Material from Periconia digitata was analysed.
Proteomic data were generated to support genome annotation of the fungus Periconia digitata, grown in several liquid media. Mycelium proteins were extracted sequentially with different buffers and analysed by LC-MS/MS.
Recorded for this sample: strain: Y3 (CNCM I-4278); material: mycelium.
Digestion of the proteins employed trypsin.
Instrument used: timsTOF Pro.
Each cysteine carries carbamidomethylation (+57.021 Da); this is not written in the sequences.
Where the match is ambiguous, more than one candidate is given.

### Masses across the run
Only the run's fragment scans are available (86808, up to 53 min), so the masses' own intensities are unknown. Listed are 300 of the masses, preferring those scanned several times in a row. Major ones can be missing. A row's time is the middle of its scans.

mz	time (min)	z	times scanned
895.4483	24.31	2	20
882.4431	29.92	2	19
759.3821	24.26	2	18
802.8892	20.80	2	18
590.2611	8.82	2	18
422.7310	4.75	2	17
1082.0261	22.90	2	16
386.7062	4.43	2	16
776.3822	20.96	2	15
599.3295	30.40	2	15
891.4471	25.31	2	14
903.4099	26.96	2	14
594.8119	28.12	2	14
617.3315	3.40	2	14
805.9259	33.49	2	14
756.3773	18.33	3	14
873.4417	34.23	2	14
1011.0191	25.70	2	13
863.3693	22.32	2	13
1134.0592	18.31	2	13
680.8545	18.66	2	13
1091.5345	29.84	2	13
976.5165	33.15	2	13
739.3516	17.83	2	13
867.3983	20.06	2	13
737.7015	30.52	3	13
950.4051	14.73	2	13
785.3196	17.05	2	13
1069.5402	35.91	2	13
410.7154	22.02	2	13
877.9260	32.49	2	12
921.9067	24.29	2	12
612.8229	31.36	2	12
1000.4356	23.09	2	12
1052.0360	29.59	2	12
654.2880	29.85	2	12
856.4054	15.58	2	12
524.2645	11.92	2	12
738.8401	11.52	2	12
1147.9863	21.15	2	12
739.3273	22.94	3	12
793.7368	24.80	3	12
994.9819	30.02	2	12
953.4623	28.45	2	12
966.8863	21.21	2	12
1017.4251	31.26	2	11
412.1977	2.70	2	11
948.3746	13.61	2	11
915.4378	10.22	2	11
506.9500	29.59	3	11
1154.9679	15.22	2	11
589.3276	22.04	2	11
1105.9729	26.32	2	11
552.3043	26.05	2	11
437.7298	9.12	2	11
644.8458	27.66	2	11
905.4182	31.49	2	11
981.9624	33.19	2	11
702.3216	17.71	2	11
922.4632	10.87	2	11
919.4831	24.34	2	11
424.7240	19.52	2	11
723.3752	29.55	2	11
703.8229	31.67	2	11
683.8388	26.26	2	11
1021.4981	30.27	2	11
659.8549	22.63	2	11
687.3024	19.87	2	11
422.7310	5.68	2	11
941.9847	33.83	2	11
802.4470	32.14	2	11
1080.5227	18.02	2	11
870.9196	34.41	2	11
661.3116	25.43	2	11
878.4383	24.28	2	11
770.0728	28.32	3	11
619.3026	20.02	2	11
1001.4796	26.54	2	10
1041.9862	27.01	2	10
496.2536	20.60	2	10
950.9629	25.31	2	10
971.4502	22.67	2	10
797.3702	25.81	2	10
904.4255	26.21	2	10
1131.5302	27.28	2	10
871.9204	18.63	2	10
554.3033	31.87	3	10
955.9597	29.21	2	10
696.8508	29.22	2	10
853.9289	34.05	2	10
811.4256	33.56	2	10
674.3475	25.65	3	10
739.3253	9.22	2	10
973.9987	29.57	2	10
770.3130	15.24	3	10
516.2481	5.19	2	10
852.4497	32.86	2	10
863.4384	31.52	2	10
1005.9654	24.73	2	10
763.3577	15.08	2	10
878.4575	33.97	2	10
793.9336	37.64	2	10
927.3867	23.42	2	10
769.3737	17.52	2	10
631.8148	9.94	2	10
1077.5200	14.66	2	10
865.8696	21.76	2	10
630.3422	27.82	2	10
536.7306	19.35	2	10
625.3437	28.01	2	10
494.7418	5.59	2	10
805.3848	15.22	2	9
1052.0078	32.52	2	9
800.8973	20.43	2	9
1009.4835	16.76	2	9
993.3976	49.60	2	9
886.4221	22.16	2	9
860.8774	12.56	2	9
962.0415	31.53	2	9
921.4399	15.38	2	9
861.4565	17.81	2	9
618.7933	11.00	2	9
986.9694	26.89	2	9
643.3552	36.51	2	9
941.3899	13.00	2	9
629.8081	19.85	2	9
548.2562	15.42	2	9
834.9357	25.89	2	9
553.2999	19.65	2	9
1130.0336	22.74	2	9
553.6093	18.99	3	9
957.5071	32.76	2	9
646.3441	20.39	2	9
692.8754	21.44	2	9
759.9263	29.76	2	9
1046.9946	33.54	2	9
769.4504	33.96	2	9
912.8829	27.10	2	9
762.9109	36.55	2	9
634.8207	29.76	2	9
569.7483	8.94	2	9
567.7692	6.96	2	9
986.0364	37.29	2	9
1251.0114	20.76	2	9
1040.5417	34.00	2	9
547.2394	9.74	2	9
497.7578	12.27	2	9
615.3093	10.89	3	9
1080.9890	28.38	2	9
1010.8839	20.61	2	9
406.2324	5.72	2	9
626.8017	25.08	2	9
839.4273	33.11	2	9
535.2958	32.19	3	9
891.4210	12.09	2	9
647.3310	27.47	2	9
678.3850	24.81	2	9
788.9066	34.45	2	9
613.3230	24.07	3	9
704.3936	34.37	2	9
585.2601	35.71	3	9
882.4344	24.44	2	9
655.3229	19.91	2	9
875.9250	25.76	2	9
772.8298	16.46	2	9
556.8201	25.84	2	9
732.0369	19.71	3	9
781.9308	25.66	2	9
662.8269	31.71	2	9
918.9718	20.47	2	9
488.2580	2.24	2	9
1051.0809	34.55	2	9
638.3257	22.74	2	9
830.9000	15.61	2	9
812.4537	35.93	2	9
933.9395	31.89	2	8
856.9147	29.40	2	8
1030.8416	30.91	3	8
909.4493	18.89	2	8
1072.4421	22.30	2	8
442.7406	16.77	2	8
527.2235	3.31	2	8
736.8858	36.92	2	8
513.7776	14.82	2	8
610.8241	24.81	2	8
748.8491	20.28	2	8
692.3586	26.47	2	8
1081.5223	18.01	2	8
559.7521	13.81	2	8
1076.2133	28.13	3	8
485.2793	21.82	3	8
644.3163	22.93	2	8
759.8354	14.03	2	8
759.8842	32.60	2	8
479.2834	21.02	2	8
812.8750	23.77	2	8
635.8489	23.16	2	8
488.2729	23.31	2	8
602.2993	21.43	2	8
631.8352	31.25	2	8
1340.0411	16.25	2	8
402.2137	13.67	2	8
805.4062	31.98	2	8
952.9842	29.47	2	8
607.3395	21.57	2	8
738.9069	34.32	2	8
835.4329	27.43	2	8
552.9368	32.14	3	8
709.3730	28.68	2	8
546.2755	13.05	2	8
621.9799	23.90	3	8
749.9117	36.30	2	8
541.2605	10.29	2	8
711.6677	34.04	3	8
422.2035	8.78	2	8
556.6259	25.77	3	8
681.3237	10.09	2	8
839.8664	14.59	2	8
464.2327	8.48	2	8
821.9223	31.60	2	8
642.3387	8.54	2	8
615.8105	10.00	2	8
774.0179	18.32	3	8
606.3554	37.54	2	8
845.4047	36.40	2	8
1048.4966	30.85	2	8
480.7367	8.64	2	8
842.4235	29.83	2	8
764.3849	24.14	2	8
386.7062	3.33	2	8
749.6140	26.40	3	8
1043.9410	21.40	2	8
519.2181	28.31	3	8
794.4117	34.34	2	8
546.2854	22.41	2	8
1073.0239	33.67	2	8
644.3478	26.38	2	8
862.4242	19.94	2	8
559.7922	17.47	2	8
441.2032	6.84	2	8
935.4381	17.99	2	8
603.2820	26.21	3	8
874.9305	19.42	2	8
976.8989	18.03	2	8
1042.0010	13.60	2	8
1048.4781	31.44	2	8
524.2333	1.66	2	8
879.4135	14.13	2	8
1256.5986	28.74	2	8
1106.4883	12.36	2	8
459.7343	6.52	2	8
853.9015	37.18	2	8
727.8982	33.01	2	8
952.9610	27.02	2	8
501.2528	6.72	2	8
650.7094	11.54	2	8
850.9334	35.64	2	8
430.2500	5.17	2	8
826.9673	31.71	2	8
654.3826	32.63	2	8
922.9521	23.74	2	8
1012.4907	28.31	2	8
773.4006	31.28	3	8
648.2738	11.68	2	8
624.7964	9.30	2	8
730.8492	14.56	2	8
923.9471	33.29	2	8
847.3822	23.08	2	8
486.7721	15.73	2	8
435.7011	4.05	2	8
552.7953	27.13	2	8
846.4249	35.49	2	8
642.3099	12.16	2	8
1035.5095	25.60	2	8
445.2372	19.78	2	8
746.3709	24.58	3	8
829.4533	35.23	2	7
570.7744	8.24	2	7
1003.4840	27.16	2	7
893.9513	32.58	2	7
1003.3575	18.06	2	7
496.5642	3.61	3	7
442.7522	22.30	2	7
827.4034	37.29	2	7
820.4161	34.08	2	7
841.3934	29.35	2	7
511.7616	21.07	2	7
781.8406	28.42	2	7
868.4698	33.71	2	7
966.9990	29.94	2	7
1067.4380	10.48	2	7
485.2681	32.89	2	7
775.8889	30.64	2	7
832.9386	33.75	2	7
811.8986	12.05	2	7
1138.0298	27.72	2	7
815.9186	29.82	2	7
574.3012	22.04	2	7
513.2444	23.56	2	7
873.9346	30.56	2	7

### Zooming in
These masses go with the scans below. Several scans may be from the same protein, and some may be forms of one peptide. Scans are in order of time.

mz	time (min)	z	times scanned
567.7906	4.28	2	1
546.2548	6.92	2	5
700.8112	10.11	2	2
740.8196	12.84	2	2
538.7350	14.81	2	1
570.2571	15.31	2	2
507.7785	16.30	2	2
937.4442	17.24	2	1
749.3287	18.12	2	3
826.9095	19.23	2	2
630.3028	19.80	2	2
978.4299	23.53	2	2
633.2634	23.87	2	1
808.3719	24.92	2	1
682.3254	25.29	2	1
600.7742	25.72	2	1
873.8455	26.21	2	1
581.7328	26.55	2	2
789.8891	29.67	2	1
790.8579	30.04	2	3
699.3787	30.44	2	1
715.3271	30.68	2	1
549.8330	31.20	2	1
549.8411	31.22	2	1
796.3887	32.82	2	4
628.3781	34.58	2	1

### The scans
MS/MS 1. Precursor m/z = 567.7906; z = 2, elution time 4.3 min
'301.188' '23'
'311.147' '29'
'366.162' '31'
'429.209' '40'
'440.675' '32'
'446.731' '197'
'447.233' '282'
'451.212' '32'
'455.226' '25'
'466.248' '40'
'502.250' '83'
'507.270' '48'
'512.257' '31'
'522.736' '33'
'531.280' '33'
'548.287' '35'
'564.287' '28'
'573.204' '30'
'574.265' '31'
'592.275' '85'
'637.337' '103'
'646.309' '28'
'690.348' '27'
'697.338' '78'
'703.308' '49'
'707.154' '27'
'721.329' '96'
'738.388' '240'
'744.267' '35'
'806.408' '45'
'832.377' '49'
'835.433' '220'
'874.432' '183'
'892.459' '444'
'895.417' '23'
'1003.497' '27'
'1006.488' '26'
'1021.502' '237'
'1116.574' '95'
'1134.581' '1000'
Interpretation: LEGPTAQHPGK
Reliability: very strong
Interpreted peaks:
| m/z | ion |
|---|---|
| 1134.581 | precursor |
| 892.459 | y9 |
| 738.388 | y7 |
| 1021.502 | y10 |
| 835.433 | y8 |
| 446.731 | y9²⁺ |
| 874.432 | y9-H2O |
| 637.337 | y6 |
| 502.250 | y10-H2O²⁺ |
| 697.338 | b7 |
| 1003.497 | y10-H2O |
| 301.188 | y3 |

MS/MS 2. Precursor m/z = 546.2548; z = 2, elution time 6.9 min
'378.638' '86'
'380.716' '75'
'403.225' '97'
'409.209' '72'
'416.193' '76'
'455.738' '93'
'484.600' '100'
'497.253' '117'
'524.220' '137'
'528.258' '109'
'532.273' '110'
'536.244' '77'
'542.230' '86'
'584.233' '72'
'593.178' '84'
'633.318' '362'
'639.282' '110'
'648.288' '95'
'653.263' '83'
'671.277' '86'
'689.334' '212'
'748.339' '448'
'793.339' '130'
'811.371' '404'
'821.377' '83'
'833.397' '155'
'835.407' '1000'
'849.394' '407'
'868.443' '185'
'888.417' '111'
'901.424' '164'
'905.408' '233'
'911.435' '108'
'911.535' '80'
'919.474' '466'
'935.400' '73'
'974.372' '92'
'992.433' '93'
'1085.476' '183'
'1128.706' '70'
Interpretation: ELTDTEAQGK
Reliability: strong
Interpreted peaks:
| m/z | ion |
|---|---|
| 748.339 | y7 |
| 849.394 | y8 |
| 633.318 | y6 |
| 532.273 | y5 |
| 403.225 | y4 |
| 671.277 | b6-H2O |
| 416.193 | y8-H2O²⁺ |

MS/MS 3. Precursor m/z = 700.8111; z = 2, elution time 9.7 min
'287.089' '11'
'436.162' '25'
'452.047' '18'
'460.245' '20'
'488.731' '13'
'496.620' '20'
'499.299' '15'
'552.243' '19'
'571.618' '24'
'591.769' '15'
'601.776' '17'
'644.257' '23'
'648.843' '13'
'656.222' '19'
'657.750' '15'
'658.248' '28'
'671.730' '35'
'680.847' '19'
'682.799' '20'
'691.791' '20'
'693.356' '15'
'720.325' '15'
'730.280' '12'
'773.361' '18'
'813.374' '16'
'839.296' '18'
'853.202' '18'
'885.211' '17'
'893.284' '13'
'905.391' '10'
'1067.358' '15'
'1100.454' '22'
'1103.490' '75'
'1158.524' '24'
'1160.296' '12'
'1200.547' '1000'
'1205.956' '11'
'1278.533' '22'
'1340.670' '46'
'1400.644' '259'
Interpretation: AEPPTDNTDSPTR
Reliability: strong
Interpreted peaks:
| m/z | ion |
|---|---|
| 1200.547 | y11 |
| 1103.490 | y10 |
| 460.245 | y4 |
| 552.243 | y10²⁺ |
| 591.769 | y11-H2O²⁺ |
| 905.391 | y8 |

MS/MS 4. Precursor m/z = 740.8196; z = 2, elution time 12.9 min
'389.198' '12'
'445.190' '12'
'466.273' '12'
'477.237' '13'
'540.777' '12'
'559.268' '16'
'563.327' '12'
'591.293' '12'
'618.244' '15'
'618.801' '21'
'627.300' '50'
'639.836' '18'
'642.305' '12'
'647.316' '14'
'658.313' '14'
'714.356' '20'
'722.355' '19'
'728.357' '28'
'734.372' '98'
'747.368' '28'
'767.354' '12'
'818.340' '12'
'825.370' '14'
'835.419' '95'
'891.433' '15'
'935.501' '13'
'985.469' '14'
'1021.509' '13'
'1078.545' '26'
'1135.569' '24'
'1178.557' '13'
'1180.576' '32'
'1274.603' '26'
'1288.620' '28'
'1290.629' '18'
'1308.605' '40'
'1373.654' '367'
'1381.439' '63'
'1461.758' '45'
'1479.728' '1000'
Interpretation: no confident match

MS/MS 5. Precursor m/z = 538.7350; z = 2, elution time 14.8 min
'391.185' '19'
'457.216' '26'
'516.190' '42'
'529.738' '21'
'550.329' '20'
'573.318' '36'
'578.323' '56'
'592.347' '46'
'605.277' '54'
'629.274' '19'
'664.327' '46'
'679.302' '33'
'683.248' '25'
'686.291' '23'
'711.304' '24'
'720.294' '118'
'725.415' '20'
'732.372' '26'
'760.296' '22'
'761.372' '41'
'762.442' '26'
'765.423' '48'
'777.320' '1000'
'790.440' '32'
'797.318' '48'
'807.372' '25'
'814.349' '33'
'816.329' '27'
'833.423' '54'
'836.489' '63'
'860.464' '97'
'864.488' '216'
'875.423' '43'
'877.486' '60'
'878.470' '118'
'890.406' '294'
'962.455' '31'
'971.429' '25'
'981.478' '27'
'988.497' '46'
Interpretation: DALGDDVEDK
Reliability: very strong
Interpreted peaks:
| m/z | ion |
|---|---|
| 777.320 | y7 |
| 890.406 | y8 |
| 720.294 | y6 |
| 605.277 | y5 |
| 797.318 | b8-H2O |
| 686.291 | b7 |
| 760.296 | y7-NH3 |
| 529.738 | precursor-H2O²⁺ |
| 391.185 | y3 |

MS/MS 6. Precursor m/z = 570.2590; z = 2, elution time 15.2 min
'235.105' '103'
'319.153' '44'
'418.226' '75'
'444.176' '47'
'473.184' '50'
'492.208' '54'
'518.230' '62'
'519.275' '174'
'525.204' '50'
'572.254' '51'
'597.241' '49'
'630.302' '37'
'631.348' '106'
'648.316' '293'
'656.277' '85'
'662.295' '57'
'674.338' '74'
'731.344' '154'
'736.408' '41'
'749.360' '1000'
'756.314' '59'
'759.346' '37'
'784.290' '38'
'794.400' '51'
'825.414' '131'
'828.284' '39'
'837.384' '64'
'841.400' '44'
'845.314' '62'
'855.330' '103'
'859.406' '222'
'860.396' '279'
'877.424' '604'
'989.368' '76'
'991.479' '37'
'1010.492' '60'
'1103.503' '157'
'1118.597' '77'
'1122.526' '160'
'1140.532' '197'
Interpretation: DFQTETVDGK
Reliability: very strong
Interpreted peaks:
| m/z | ion |
|---|---|
| 749.360 | y7 |
| 877.424 | y8 |
| 648.316 | y6 |
| 860.396 | y8-NH3 |
| 859.406 | y8-H2O |
| 519.275 | y5 |
| 731.344 | y7-H2O |
| 235.105 | a2 |
| 418.226 | y4 |
| 492.208 | b4 |
| 630.302 | y6-H2O |

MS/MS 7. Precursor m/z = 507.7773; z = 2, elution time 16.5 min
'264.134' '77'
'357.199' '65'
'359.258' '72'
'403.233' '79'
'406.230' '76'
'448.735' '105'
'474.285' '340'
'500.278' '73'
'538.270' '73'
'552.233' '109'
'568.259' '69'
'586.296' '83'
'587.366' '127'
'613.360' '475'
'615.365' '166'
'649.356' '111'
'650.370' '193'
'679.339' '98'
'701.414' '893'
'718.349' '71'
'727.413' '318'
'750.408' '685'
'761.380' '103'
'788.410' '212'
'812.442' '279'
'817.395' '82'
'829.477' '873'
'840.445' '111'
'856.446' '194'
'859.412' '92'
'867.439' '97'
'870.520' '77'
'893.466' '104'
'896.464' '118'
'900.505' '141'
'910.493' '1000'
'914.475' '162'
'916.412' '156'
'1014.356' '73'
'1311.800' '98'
Interpretation: NAQNLDLVK
Reliability: very strong
Interpreted peaks:
| m/z | ion |
|---|---|
| 701.414 | y6 |
| 829.477 | y7 |
| 474.285 | y4 |
| 812.442 | y7-NH3 |
| 900.505 | y8 |
| 587.366 | y5 |
| 406.230 | y7-H2O²⁺ |
| 359.258 | y3 |

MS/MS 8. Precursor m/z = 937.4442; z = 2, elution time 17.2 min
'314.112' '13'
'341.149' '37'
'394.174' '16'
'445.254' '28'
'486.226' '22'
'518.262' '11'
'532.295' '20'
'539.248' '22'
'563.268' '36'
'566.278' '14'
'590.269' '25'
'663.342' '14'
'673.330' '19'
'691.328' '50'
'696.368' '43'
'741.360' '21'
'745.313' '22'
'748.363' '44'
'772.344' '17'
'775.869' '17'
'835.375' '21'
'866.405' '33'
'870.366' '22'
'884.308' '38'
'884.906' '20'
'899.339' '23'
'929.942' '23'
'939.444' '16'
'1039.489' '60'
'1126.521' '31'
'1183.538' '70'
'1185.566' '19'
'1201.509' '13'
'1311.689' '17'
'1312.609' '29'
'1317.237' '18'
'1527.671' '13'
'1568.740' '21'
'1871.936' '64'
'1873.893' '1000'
Interpretation: AAYSGLQGSTYENGQTVK
Reliability: strong
Interpreted peaks:
| m/z | ion |
|---|---|
| 1183.538 | y11 |
| 1039.489 | y9 |
| 691.328 | b7 |
| 748.363 | b8 |
| 563.268 | b6 |
| 866.405 | y16²⁺ |
| 1126.521 | y10 |
| 741.360 | y14²⁺ |
| 835.375 | b9 |
| 1568.740 | y15 |
| 532.295 | y5 |
| 673.330 | b7-H2O |
| 775.869 | y15-H2O²⁺ |
| 663.342 | a7 |
| 1527.671 | b15 |

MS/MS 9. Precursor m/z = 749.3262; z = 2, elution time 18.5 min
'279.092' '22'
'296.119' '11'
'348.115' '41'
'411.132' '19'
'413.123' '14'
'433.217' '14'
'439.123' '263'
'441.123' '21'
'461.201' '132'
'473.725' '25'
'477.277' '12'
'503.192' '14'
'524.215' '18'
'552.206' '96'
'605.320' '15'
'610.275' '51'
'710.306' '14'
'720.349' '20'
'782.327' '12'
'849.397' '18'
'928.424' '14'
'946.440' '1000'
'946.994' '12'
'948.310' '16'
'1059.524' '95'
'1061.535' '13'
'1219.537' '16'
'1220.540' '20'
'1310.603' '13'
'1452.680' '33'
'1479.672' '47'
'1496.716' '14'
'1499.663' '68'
Interpretation: DYCIPEDQSATAK
Reliability: very strong
Interpreted peaks:
| m/z | ion |
|---|---|
| 946.440 | y9 |
| 439.123 | b3 |
| 552.206 | b4 |
| 1059.524 | y10 |
| 610.275 | y11²⁺ |
| 473.725 | y9²⁺ |
| 279.092 | b2 |
| 1220.540 | y11 M+1 |
| 720.349 | y7 |
| 411.132 | a3 |
| 849.397 | y8 |
| 524.215 | a4 |
| 1219.537 | y11 |
| 605.320 | y6 |
| 928.424 | y9-H2O |

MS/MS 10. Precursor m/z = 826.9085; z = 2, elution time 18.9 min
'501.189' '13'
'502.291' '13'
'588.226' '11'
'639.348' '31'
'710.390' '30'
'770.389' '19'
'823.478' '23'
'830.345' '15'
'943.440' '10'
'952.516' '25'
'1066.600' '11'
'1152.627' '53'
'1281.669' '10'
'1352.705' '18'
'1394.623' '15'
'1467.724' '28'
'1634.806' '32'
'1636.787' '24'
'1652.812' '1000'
Interpretation: NADAESLELAHNQLK
Reliability: very strong
Interpreted peaks:
| m/z | ion |
|---|---|
| 1652.812 | precursor |
| 1152.627 | y10 |
| 639.348 | y5 |
| 710.390 | y6 |
| 1467.724 | y13 |
| 952.516 | y8 |
| 823.478 | y7 |
| 1352.705 | y12 |
| 830.345 | b8 |
| 501.189 | b5 |
| 502.291 | y4 |
| 588.226 | b6 |
| 1281.669 | y11 |
| 943.440 | b9 |

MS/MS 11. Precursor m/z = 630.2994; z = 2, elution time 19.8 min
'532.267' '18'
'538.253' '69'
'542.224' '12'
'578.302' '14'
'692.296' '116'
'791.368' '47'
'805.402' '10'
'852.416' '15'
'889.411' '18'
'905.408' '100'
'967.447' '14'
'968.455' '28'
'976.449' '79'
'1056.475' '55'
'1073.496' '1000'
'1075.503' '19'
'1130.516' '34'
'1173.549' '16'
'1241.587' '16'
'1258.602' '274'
Interpretation: SVPANVCDLER
Reliability: very strong
Interpreted peaks:
| m/z | ion |
|---|---|
| 1073.496 | y9 |
| 692.296 | y5 |
| 905.408 | y7 |
| 976.449 | y8 |
| 1056.475 | y9-NH3 |
| 791.368 | y6 |
| 532.267 | y4 |
Probably mixed in: KYDGIVECFK, 2+, precursor 629.81. Ions: b7 805.402, y7 852.416, y8 967.447, y9 1130.516

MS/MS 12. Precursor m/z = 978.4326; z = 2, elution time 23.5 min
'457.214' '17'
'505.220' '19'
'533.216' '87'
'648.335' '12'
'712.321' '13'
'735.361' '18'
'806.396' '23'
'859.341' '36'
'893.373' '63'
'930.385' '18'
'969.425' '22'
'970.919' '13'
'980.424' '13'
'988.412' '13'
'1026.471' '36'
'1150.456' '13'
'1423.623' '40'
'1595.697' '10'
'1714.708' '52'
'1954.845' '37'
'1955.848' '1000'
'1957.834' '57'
Interpretation: AVACMPNDAGYASSSIEGR
Reliability: very strong
Interpreted peaks:
| m/z | ion |
|---|---|
| 1955.848 | precursor |
| 533.216 | b5 |
| 893.373 | y17²⁺ |
| 1714.708 | y16 |
| 1423.623 | y14 |
| 1026.471 | y10 |
| 859.341 | b8 |
| 806.396 | y8 |
| 969.425 | precursor-H2O²⁺ |
| 505.220 | a5 |
| 735.361 | y7 |
| 930.385 | b9 |
| 712.321 | y14²⁺ |
| 1150.456 | b11 |
| 648.335 | y6 |
| 1595.697 | b16 |

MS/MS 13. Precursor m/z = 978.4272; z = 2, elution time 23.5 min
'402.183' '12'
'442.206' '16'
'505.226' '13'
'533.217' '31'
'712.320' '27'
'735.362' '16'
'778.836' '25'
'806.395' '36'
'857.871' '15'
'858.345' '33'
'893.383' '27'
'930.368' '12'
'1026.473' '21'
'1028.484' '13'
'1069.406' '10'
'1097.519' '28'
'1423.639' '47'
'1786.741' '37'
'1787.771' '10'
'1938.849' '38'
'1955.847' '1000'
The same precursor as scan 12 and at about the same time. Shared peaks include scan 12's b5, b9, y7, y8, y10, y14, y14²⁺ and y17²⁺.
Interpretation: AVACMPNDAGYASSSIEGR
Reliability: strong
Interpreted peaks:
| m/z | ion |
|---|---|
| 1955.847 | precursor |
| 1423.639 | y14 |
| 806.395 | y8 |
| 533.217 | b5 |
| 1097.519 | y11 |
| 893.383 | y17²⁺ |
| 712.320 | y14²⁺ |
| 1026.473 | y10 |
| 735.362 | y7 |
| 857.871 | y16²⁺ |
| 505.226 | y10-NH3²⁺ |
| 930.368 | b9 |
| 402.183 | b4 |

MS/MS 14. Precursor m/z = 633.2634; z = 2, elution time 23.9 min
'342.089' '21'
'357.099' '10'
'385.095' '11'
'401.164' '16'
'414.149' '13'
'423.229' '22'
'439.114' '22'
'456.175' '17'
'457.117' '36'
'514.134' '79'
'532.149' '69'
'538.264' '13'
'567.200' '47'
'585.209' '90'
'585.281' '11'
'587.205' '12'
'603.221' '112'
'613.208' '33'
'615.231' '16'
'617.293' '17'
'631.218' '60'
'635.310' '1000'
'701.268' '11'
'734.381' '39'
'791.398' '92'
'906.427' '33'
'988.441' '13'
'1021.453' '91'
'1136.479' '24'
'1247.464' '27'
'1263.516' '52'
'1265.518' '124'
Interpretation: EDDDGVPDFTR
Reliability: very strong
Interpreted peaks:
| m/z | ion |
|---|---|
| 635.310 | y5 |
| 1265.518 | precursor |
| 603.221 | a6 |
| 791.398 | y7 |
| 1021.453 | y9 |
| 514.134 | b5-H2O |
| 532.149 | b5 |
| 631.218 | b6 |
| 734.381 | y6 |
| 457.117 | b4-H2O |
| 613.208 | b6-H2O |
| 906.427 | y8 |
| 1136.479 | y10 |
| 423.229 | y3 |
| 342.089 | b3-H2O |
| 617.293 | y5-H2O |
| 538.264 | y4 |

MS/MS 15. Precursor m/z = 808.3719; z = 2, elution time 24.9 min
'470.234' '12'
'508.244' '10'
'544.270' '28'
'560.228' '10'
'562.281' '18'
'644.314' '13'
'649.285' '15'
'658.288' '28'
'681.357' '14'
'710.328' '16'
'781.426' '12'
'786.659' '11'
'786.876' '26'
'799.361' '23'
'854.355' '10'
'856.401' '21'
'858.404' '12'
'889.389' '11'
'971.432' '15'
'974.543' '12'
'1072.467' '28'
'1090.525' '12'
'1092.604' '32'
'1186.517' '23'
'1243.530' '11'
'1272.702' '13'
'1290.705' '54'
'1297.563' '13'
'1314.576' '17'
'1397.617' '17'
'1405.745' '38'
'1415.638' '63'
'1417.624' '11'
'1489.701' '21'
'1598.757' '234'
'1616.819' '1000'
Interpretation: SITQNTDFFSHYR
Reliability: very strong
Interpreted peaks:
| m/z | ion |
|---|---|
| 1415.638 | y11 |
| 1072.467 | y8 |
| 544.270 | b5 |
| 1186.517 | y9 |
| 799.361 | precursor-H2O²⁺ |
| 856.401 | y6 |
| 562.281 | y4 |
| 1314.576 | y10 |
| 1397.617 | y11-H2O |
| 971.432 | y7 |
| 649.285 | y10-NH3²⁺ |
| 1297.563 | y10-NH3 |
| 889.389 | b8-H2O |

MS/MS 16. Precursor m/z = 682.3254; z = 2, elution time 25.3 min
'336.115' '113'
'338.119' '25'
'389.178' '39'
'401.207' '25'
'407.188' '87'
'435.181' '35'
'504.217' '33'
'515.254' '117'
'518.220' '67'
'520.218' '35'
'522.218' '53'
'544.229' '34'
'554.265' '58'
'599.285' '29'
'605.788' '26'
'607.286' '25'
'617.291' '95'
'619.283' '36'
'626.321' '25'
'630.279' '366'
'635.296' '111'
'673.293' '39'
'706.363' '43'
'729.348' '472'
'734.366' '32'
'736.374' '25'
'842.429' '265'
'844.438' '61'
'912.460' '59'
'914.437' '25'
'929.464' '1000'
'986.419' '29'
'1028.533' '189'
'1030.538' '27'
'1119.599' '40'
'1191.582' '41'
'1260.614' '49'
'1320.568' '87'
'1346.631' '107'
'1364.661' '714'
Interpretation: GDYVSLVDNPER
Reliability: very strong
Interpreted peaks:
| m/z | ion |
|---|---|
| 929.464 | y8 |
| 729.348 | y6 |
| 630.279 | y5 |
| 842.429 | y7 |
| 1028.533 | y9 |
| 515.254 | y4 |
| 336.115 | b3 |
| 635.296 | b6 |
| 617.291 | b6-H2O |
| 407.188 | a4 |
| 522.218 | b5 |
| 1191.582 | y10 |
| 435.181 | b4 |
| 504.217 | b5-H2O |
| 734.366 | b7 |
| 401.207 | y3 |

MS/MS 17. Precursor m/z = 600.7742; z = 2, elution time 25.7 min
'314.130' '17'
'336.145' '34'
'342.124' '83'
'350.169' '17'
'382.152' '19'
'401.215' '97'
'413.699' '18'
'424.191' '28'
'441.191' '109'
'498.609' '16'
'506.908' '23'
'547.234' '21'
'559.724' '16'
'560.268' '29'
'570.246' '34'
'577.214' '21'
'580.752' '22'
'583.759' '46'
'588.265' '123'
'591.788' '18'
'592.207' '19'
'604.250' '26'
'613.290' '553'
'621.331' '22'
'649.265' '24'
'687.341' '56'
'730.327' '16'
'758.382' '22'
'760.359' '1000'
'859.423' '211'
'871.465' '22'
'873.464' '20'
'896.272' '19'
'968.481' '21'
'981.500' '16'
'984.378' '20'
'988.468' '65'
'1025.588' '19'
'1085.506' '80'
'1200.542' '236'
Interpretation: DPEVFPDPER
Reliability: very strong
Interpreted peaks:
| m/z | ion |
|---|---|
| 760.359 | y6 |
| 613.290 | y5 |
| 1200.542 | precursor |
| 859.423 | y7 |
| 588.265 | b5 |
| 441.191 | b4 |
| 401.215 | y3 |
| 342.124 | b3 |
| 1085.506 | y9 |
| 988.468 | y8 |
| 570.246 | b5-H2O |
| 560.268 | a5 |
| 314.130 | a3 |

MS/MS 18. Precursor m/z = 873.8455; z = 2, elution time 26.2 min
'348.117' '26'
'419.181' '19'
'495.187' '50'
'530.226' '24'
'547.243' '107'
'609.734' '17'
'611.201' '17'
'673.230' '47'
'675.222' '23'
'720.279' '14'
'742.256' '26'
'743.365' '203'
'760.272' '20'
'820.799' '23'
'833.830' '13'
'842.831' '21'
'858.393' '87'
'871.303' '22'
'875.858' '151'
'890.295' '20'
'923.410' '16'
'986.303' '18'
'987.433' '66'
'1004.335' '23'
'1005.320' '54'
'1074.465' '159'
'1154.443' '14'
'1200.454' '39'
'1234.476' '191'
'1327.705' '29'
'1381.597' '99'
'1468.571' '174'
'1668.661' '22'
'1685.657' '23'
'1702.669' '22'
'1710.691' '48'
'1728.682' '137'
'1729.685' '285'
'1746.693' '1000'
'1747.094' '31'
Interpretation: DYSFCSEDPVQDER
Reliability: very strong
Interpreted peaks:
| m/z | ion |
|---|---|
| 1746.693 | precursor |
| 743.365 | y6 |
| 1234.476 | y10 |
| 1074.465 | y9 |
| 547.243 | y4 |
| 858.393 | y7 |
| 987.433 | y8 |
| 495.187 | b4-H2O |
| 673.230 | b5 |
| 1200.454 | b10 |
| 742.256 | b6-H2O |
| 348.117 | b3-H2O |
| 530.226 | y4-NH3 |
| 1004.335 | b8 |
| 871.303 | b7-H2O |
| 760.272 | b6 |
| 419.181 | y3 |
| 986.303 | b8-H2O |

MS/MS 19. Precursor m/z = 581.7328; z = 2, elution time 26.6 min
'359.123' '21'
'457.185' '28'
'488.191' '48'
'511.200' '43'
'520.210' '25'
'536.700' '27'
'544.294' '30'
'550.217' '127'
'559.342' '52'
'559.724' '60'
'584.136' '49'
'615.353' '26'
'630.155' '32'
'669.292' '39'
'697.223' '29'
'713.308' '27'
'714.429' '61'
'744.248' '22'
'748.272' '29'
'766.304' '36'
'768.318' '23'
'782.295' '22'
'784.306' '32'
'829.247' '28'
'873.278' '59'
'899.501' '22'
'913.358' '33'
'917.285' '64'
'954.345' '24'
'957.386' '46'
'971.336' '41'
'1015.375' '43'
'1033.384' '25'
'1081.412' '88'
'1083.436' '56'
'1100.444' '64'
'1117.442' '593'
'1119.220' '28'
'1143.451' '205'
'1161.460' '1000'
Interpretation: unknown

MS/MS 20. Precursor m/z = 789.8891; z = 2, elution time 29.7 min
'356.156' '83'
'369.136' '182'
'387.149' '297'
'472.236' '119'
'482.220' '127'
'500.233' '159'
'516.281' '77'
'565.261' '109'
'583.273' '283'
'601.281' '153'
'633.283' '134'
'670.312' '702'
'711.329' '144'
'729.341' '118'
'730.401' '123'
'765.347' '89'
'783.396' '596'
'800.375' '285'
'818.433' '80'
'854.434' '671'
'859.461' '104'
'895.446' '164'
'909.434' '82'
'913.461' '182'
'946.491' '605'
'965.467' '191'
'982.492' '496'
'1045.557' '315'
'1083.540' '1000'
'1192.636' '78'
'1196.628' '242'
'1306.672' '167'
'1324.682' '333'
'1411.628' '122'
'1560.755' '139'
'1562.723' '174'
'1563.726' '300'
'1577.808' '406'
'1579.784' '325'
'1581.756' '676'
Interpretation: ADAEFVSETININR
Reliability: strong
Interpreted peaks:
| m/z | ion |
|---|---|
| 946.491 | y8 |
| 1045.557 | y9 |
| 387.149 | b4 |
| 369.136 | b4-H2O |
| 633.283 | b6 |
| 859.461 | y7 |
| 1192.636 | y10 |
| 516.281 | y4 |

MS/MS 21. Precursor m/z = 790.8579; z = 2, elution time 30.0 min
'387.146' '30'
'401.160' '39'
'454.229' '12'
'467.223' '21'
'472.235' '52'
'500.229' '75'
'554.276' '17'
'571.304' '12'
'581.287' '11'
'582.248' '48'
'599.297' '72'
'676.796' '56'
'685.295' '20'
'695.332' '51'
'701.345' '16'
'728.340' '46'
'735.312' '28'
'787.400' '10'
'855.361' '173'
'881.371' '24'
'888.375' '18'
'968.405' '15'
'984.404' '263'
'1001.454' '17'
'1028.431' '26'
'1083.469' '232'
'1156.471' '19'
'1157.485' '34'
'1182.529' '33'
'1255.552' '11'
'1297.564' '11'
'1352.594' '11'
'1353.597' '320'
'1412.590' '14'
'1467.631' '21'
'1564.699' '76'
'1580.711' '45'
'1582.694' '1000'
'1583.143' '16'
Interpretation: LDPVEFDDTCIEK
Reliability: strong
Interpreted peaks:
| m/z | ion |
|---|---|
| 676.796 | y11²⁺ |
| 1580.711 | precursor |
| 1467.631 | y12 |
| 1156.471 | y9 |
| 554.276 | b5 |
| 701.345 | b6 |
| 1352.594 | y11 |
| 1255.552 | y10 |
Probably mixed in: LGDDVVECLDYER, 2+, precursor 791.85. Ions: y3 467.223, b5 500.229, y4 582.248, b6 599.297, y5 695.332, b7 728.340, y6 855.361, b8 888.375, y7 984.404, b9 1001.454, y8 1083.469, y9 1182.529, y10 1297.564, y11 1412.590

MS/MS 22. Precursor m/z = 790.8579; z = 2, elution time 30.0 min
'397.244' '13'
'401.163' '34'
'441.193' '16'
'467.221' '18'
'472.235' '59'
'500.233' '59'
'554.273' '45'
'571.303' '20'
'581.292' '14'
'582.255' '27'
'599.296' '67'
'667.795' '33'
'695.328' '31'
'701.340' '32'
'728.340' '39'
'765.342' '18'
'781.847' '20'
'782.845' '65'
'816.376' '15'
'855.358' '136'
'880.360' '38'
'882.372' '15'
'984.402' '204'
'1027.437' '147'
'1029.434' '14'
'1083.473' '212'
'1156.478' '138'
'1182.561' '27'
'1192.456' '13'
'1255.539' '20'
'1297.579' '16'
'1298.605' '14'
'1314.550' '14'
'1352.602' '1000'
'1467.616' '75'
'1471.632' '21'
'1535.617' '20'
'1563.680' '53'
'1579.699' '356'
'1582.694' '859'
Same precursor as scan 21 and at about the same time. The peaks in common include scan 21's b5, b6, y9, y10, y11 and y12.
Interpretation: LDPVEFDDTCIEK
Reliability: very strong
Interpreted peaks:
| m/z | ion |
|---|---|
| 1352.602 | y11 |
| 1027.437 | y8 |
| 1156.478 | y9 |
| 1467.616 | y12 |
| 554.273 | b5 |
| 880.360 | y7 |
| 667.795 | y11-H2O²⁺ |
| 701.340 | b6 |
| 781.847 | precursor-H2O²⁺ |
| 1255.539 | y10 |
| 765.342 | y6 |
| 441.193 | internal DPVE |
| 816.376 | b7 |
| 1192.456 | b10 |
Probably mixed in: LGDDVVECLDYER, 2+, precursor 791.85. Ions: b4 401.163, y3 467.221, b5 500.233, b6 599.296, y5 695.328, b7 728.340, y6 855.358, y7 984.402, y8 1083.473

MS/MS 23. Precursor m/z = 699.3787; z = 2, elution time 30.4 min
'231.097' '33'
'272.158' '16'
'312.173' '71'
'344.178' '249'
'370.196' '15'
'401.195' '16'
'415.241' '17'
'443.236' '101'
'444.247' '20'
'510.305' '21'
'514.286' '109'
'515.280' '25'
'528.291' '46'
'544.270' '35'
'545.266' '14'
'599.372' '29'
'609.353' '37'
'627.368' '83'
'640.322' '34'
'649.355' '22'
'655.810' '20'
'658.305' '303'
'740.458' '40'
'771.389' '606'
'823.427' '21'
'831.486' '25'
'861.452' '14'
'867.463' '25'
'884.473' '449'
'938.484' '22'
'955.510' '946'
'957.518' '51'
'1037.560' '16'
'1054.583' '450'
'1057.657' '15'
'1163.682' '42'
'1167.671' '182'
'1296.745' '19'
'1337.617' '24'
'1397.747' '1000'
Interpretation: TELVALINTMHR
Reliability: very strong
Interpreted peaks:
| m/z | ion |
|---|---|
| 1397.747 | precursor |
| 955.510 | y8 |
| 771.389 | y6 |
| 1054.583 | y9 |
| 884.473 | y7 |
| 658.305 | y5 |
| 344.178 | b3 |
| 1167.671 | y10 |
| 514.286 | b5 |
| 627.368 | b6 |
| 312.173 | y2 |
| 740.458 | b7 |
| 609.353 | b6-H2O |
| 544.270 | y4 |
| 231.097 | b2 |
| 599.372 | a6 |
| 938.484 | y8-NH3 |
| 1037.560 | y9-NH3 |

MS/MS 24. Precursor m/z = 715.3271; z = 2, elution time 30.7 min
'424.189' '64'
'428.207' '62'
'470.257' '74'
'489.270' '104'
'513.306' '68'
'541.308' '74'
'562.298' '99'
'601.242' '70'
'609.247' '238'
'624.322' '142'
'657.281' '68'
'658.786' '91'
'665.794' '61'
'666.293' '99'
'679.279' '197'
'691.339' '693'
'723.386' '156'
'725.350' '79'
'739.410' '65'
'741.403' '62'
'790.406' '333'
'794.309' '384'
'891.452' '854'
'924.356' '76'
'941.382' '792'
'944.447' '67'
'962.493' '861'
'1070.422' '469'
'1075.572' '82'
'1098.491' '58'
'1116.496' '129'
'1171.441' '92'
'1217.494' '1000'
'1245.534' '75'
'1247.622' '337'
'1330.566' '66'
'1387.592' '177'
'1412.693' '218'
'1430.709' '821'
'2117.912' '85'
Interpretation: VLFEFDENDSSK
Reliability: very strong
Interpreted peaks:
| m/z | ion |
|---|---|
| 1217.494 | y10 |
| 941.382 | y8 |
| 1070.422 | y9 |
| 794.309 | y7 |
| 609.247 | y10²⁺ |
| 679.279 | y6 |
| 489.270 | b4 |
| 924.356 | y8-NH3 |
| 657.281 | y11-NH3²⁺ |
| 1330.566 | y11 |
| 665.794 | y11²⁺ |

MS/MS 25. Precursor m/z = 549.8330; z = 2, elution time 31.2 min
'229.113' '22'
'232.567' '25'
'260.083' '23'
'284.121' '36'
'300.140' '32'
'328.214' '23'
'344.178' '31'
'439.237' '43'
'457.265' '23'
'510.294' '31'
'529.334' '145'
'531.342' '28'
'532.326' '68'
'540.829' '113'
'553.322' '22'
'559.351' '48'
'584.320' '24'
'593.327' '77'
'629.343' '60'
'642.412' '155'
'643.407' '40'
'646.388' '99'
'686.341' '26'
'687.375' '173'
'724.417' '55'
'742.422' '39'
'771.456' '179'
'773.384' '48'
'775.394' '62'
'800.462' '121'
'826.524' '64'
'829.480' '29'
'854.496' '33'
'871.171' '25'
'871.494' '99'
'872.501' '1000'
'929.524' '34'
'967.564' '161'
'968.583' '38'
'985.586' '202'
Interpretation: LLTELATLPK
Reliability: very strong
Interpreted peaks:
| m/z | ion |
|---|---|
| 872.501 | y8 |
| 985.586 | y9 |
| 771.456 | y7 |
| 967.564 | y9-H2O |
| 642.412 | y6 |
| 529.334 | y5 |
| 540.829 | precursor-H2O²⁺ |
| 724.417 | b7-H2O |
| 742.422 | b7 |
| 854.496 | y8-H2O |
| 344.178 | internal LTE |
| 457.265 | b4 |

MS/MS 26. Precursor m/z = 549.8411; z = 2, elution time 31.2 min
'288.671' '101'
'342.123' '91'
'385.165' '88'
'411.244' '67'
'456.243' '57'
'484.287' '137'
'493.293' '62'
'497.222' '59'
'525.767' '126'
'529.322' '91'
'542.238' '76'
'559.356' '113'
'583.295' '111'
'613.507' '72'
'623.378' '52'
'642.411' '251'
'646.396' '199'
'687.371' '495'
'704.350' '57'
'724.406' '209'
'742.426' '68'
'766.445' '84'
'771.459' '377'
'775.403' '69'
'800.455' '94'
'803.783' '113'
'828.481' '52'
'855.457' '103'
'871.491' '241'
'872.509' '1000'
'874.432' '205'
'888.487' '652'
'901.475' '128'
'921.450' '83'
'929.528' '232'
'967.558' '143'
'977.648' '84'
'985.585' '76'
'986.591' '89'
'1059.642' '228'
The same precursor as scan 25 and at about the same time. Recurring here: that scan's b7, y5, y6, y7, y8 and y9.
Interpretation: LLTELATLPK
Reliability: very strong
Interpreted peaks:
| m/z | ion |
|---|---|
| 872.509 | y8 |
| 771.459 | y7 |
| 642.411 | y6 |
| 724.406 | b7-H2O |
| 967.558 | y9-H2O |
| 484.287 | y9-H2O²⁺ |
| 855.457 | y8-NH3 |
| 529.322 | y5 |
| 986.591 | y9 M+1 |
| 985.585 | y9 |
| 742.426 | b7 |
| 493.293 | y9²⁺ |
| 623.378 | b6-H2O |

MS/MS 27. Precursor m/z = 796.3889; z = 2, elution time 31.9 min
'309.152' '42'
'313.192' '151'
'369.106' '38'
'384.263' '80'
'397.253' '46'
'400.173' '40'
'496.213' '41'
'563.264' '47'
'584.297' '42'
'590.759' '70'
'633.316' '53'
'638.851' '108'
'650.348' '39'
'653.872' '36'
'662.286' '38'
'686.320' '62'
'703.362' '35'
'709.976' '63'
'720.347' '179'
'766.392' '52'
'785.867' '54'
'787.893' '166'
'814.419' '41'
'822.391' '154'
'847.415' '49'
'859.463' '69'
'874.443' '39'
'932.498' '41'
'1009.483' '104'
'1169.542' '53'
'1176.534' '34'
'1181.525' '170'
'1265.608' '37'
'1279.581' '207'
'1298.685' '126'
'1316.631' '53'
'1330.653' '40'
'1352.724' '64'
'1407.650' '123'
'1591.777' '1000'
Interpretation: LAQVGDWGDFQVEK
Reliability: very strong
Interpreted peaks:
| m/z | ion |
|---|---|
| 1279.581 | y11 |
| 787.893 | precursor-NH3²⁺ |
| 822.391 | y7 |
| 313.192 | b3 |
| 1407.650 | y12 |
| 590.759 | y10²⁺ |
| 633.316 | y5-NH3 |
| 1316.631 | b12 |
| 584.297 | b6 |
| 650.348 | y5 |

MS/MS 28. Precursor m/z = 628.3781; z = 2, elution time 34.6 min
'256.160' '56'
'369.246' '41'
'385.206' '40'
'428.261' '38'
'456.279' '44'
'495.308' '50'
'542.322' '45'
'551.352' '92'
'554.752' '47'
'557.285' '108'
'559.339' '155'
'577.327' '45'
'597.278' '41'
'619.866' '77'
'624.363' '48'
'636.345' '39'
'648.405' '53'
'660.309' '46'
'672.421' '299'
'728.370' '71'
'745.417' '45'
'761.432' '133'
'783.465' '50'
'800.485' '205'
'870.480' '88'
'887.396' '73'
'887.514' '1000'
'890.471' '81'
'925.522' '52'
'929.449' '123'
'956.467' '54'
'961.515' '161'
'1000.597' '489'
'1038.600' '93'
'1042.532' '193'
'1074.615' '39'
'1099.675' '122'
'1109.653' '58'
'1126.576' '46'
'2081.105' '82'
Interpretation: GVVLSQLDLIAK
Reliability: very strong
Interpreted peaks:
| m/z | ion |
|---|---|
| 887.514 | y8 |
| 1000.597 | y9 |
| 672.421 | y6 |
| 800.485 | y7 |
| 559.339 | y5 |
| 1099.675 | y10 |
| 1038.600 | b10 |
| 870.480 | y8-NH3 |
| 619.866 | precursor-NH3²⁺ |
| 1109.653 | b11 |
| 256.160 | b3 |
| 925.522 | b9 |
| 783.465 | y7-NH3 |
| 542.322 | y5-NH3 |
| 456.279 | b5 |
| 369.246 | b4 |

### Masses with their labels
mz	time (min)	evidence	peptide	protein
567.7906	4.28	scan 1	LEGPTAQHPGK	Endoplasmic oxidoreductin (A0A9W4UB47)
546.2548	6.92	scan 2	ELTDTEAQGK	Mitotic checkpoint protein BUB3 (A0A9W4U2C9)
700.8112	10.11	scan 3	AEPPTDNTDSPTR	K Homology domain-containing protein (A0A9W4UEY4)
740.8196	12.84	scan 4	not assigned	-
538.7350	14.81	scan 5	DALGDDVEDK	Endoplasmic oxidoreductin (A0A9W4UB47)
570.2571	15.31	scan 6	DFQTETVDGK	K Homology domain-containing protein (A0A9W4UEY4)
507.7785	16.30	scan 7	NAQNLDLVK	K Homology domain-containing protein (A0A9W4UEY4)
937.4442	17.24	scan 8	AAYSGLQGSTYENGQTVK	Complex I intermediate-associated protein 84 (A0A9W4UEM1)
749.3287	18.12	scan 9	DYCIPEDQSATAK	Endoplasmic oxidoreductin (A0A9W4UB47)
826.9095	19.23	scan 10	NADAESLELAHNQLK	Complex I intermediate-associated protein 84 (A0A9W4UEM1)
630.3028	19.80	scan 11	SVPANVCDLER	Endoplasmic oxidoreductin (A0A9W4UB47)
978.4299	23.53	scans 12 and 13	AVACMPNDAGYASSSIEGR	Mitotic checkpoint protein BUB3 (A0A9W4U2C9)
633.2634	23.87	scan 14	EDDDGVPDFTR	Endoplasmic oxidoreductin (A0A9W4UB47)
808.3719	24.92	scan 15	SITQNTDFFSHYR	Endoplasmic oxidoreductin (A0A9W4UB47)
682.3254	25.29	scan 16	GDYVSLVDNPER	Endoplasmic oxidoreductin (A0A9W4UB47)
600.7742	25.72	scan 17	DPEVFPDPER	Cytochrome P450 (A0A9W4UCP4)
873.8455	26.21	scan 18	DYSFCSEDPVQDER	Endoplasmic oxidoreductin (A0A9W4UB47)
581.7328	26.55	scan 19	not assigned	-
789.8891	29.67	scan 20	ADAEFVSETININR	K Homology domain-containing protein (A0A9W4UEY4)
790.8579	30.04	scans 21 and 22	LDPVEFDDTCIEK	Endoplasmic oxidoreductin (A0A9W4UB47)
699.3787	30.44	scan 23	TELVALINTMHR	Endoplasmic oxidoreductin (A0A9W4UB47)
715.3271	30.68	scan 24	VLFEFDENDSSK	Endoplasmic oxidoreductin (A0A9W4UB47)
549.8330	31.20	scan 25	LLTELATLPK	Cytochrome P450 (A0A9W4UCP4)
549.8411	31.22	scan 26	LLTELATLPK	Cytochrome P450 (A0A9W4UCP4)
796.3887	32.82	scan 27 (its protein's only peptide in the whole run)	LAQVGDWGDFQVEK	Bms1-type G domain-containing protein (A0A9W4U3J9) (rests on one peptide)
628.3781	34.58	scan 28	GVVLSQLDLIAK	K Homology domain-containing protein (A0A9W4UEY4)

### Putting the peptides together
- Scans 1, 5, 9, 11, 14, 15, 16, 18, 21, 22, 23 and 24: 11 peptides of Endoplasmic oxidoreductin (PDIGIT_LOCUS4531, A0A9W4UB47). These scans cover residues 26-36, 63-75, 121-131, 166-190, 274-286, 357-370, 443-454, 461-472, 513-522 and 527-537 of its 611 residues.
- Scans 2, 12 and 13: 2 peptides of Mitotic checkpoint protein BUB3 (PDIGIT_LOCUS100, A0A9W4U2C9). These scans cover residues 198-216 and 331-340 of its 344 residues.
- Scans 3, 6, 7, 20 and 28: 5 peptides of K Homology domain-containing protein (PDIGIT_LOCUS7148, A0A9W4UEY4). These scans cover residues 202-213, 634-642, 652-665, 764-773 and 840-852 of its 992 residues.
- Scans 8 and 10: 2 peptides of Complex I intermediate-associated protein 84 (PDIGIT_LOCUS8093, A0A9W4UEM1). These scans cover residues 442-459 and 618-632 of its 807 residues.
- Scans 17, 25 and 26: 2 peptides of Cytochrome P450 (PDIGIT_LOCUS5972, A0A9W4UCP4). These scans cover residues 327-336 and 399-408 of its 490 residues.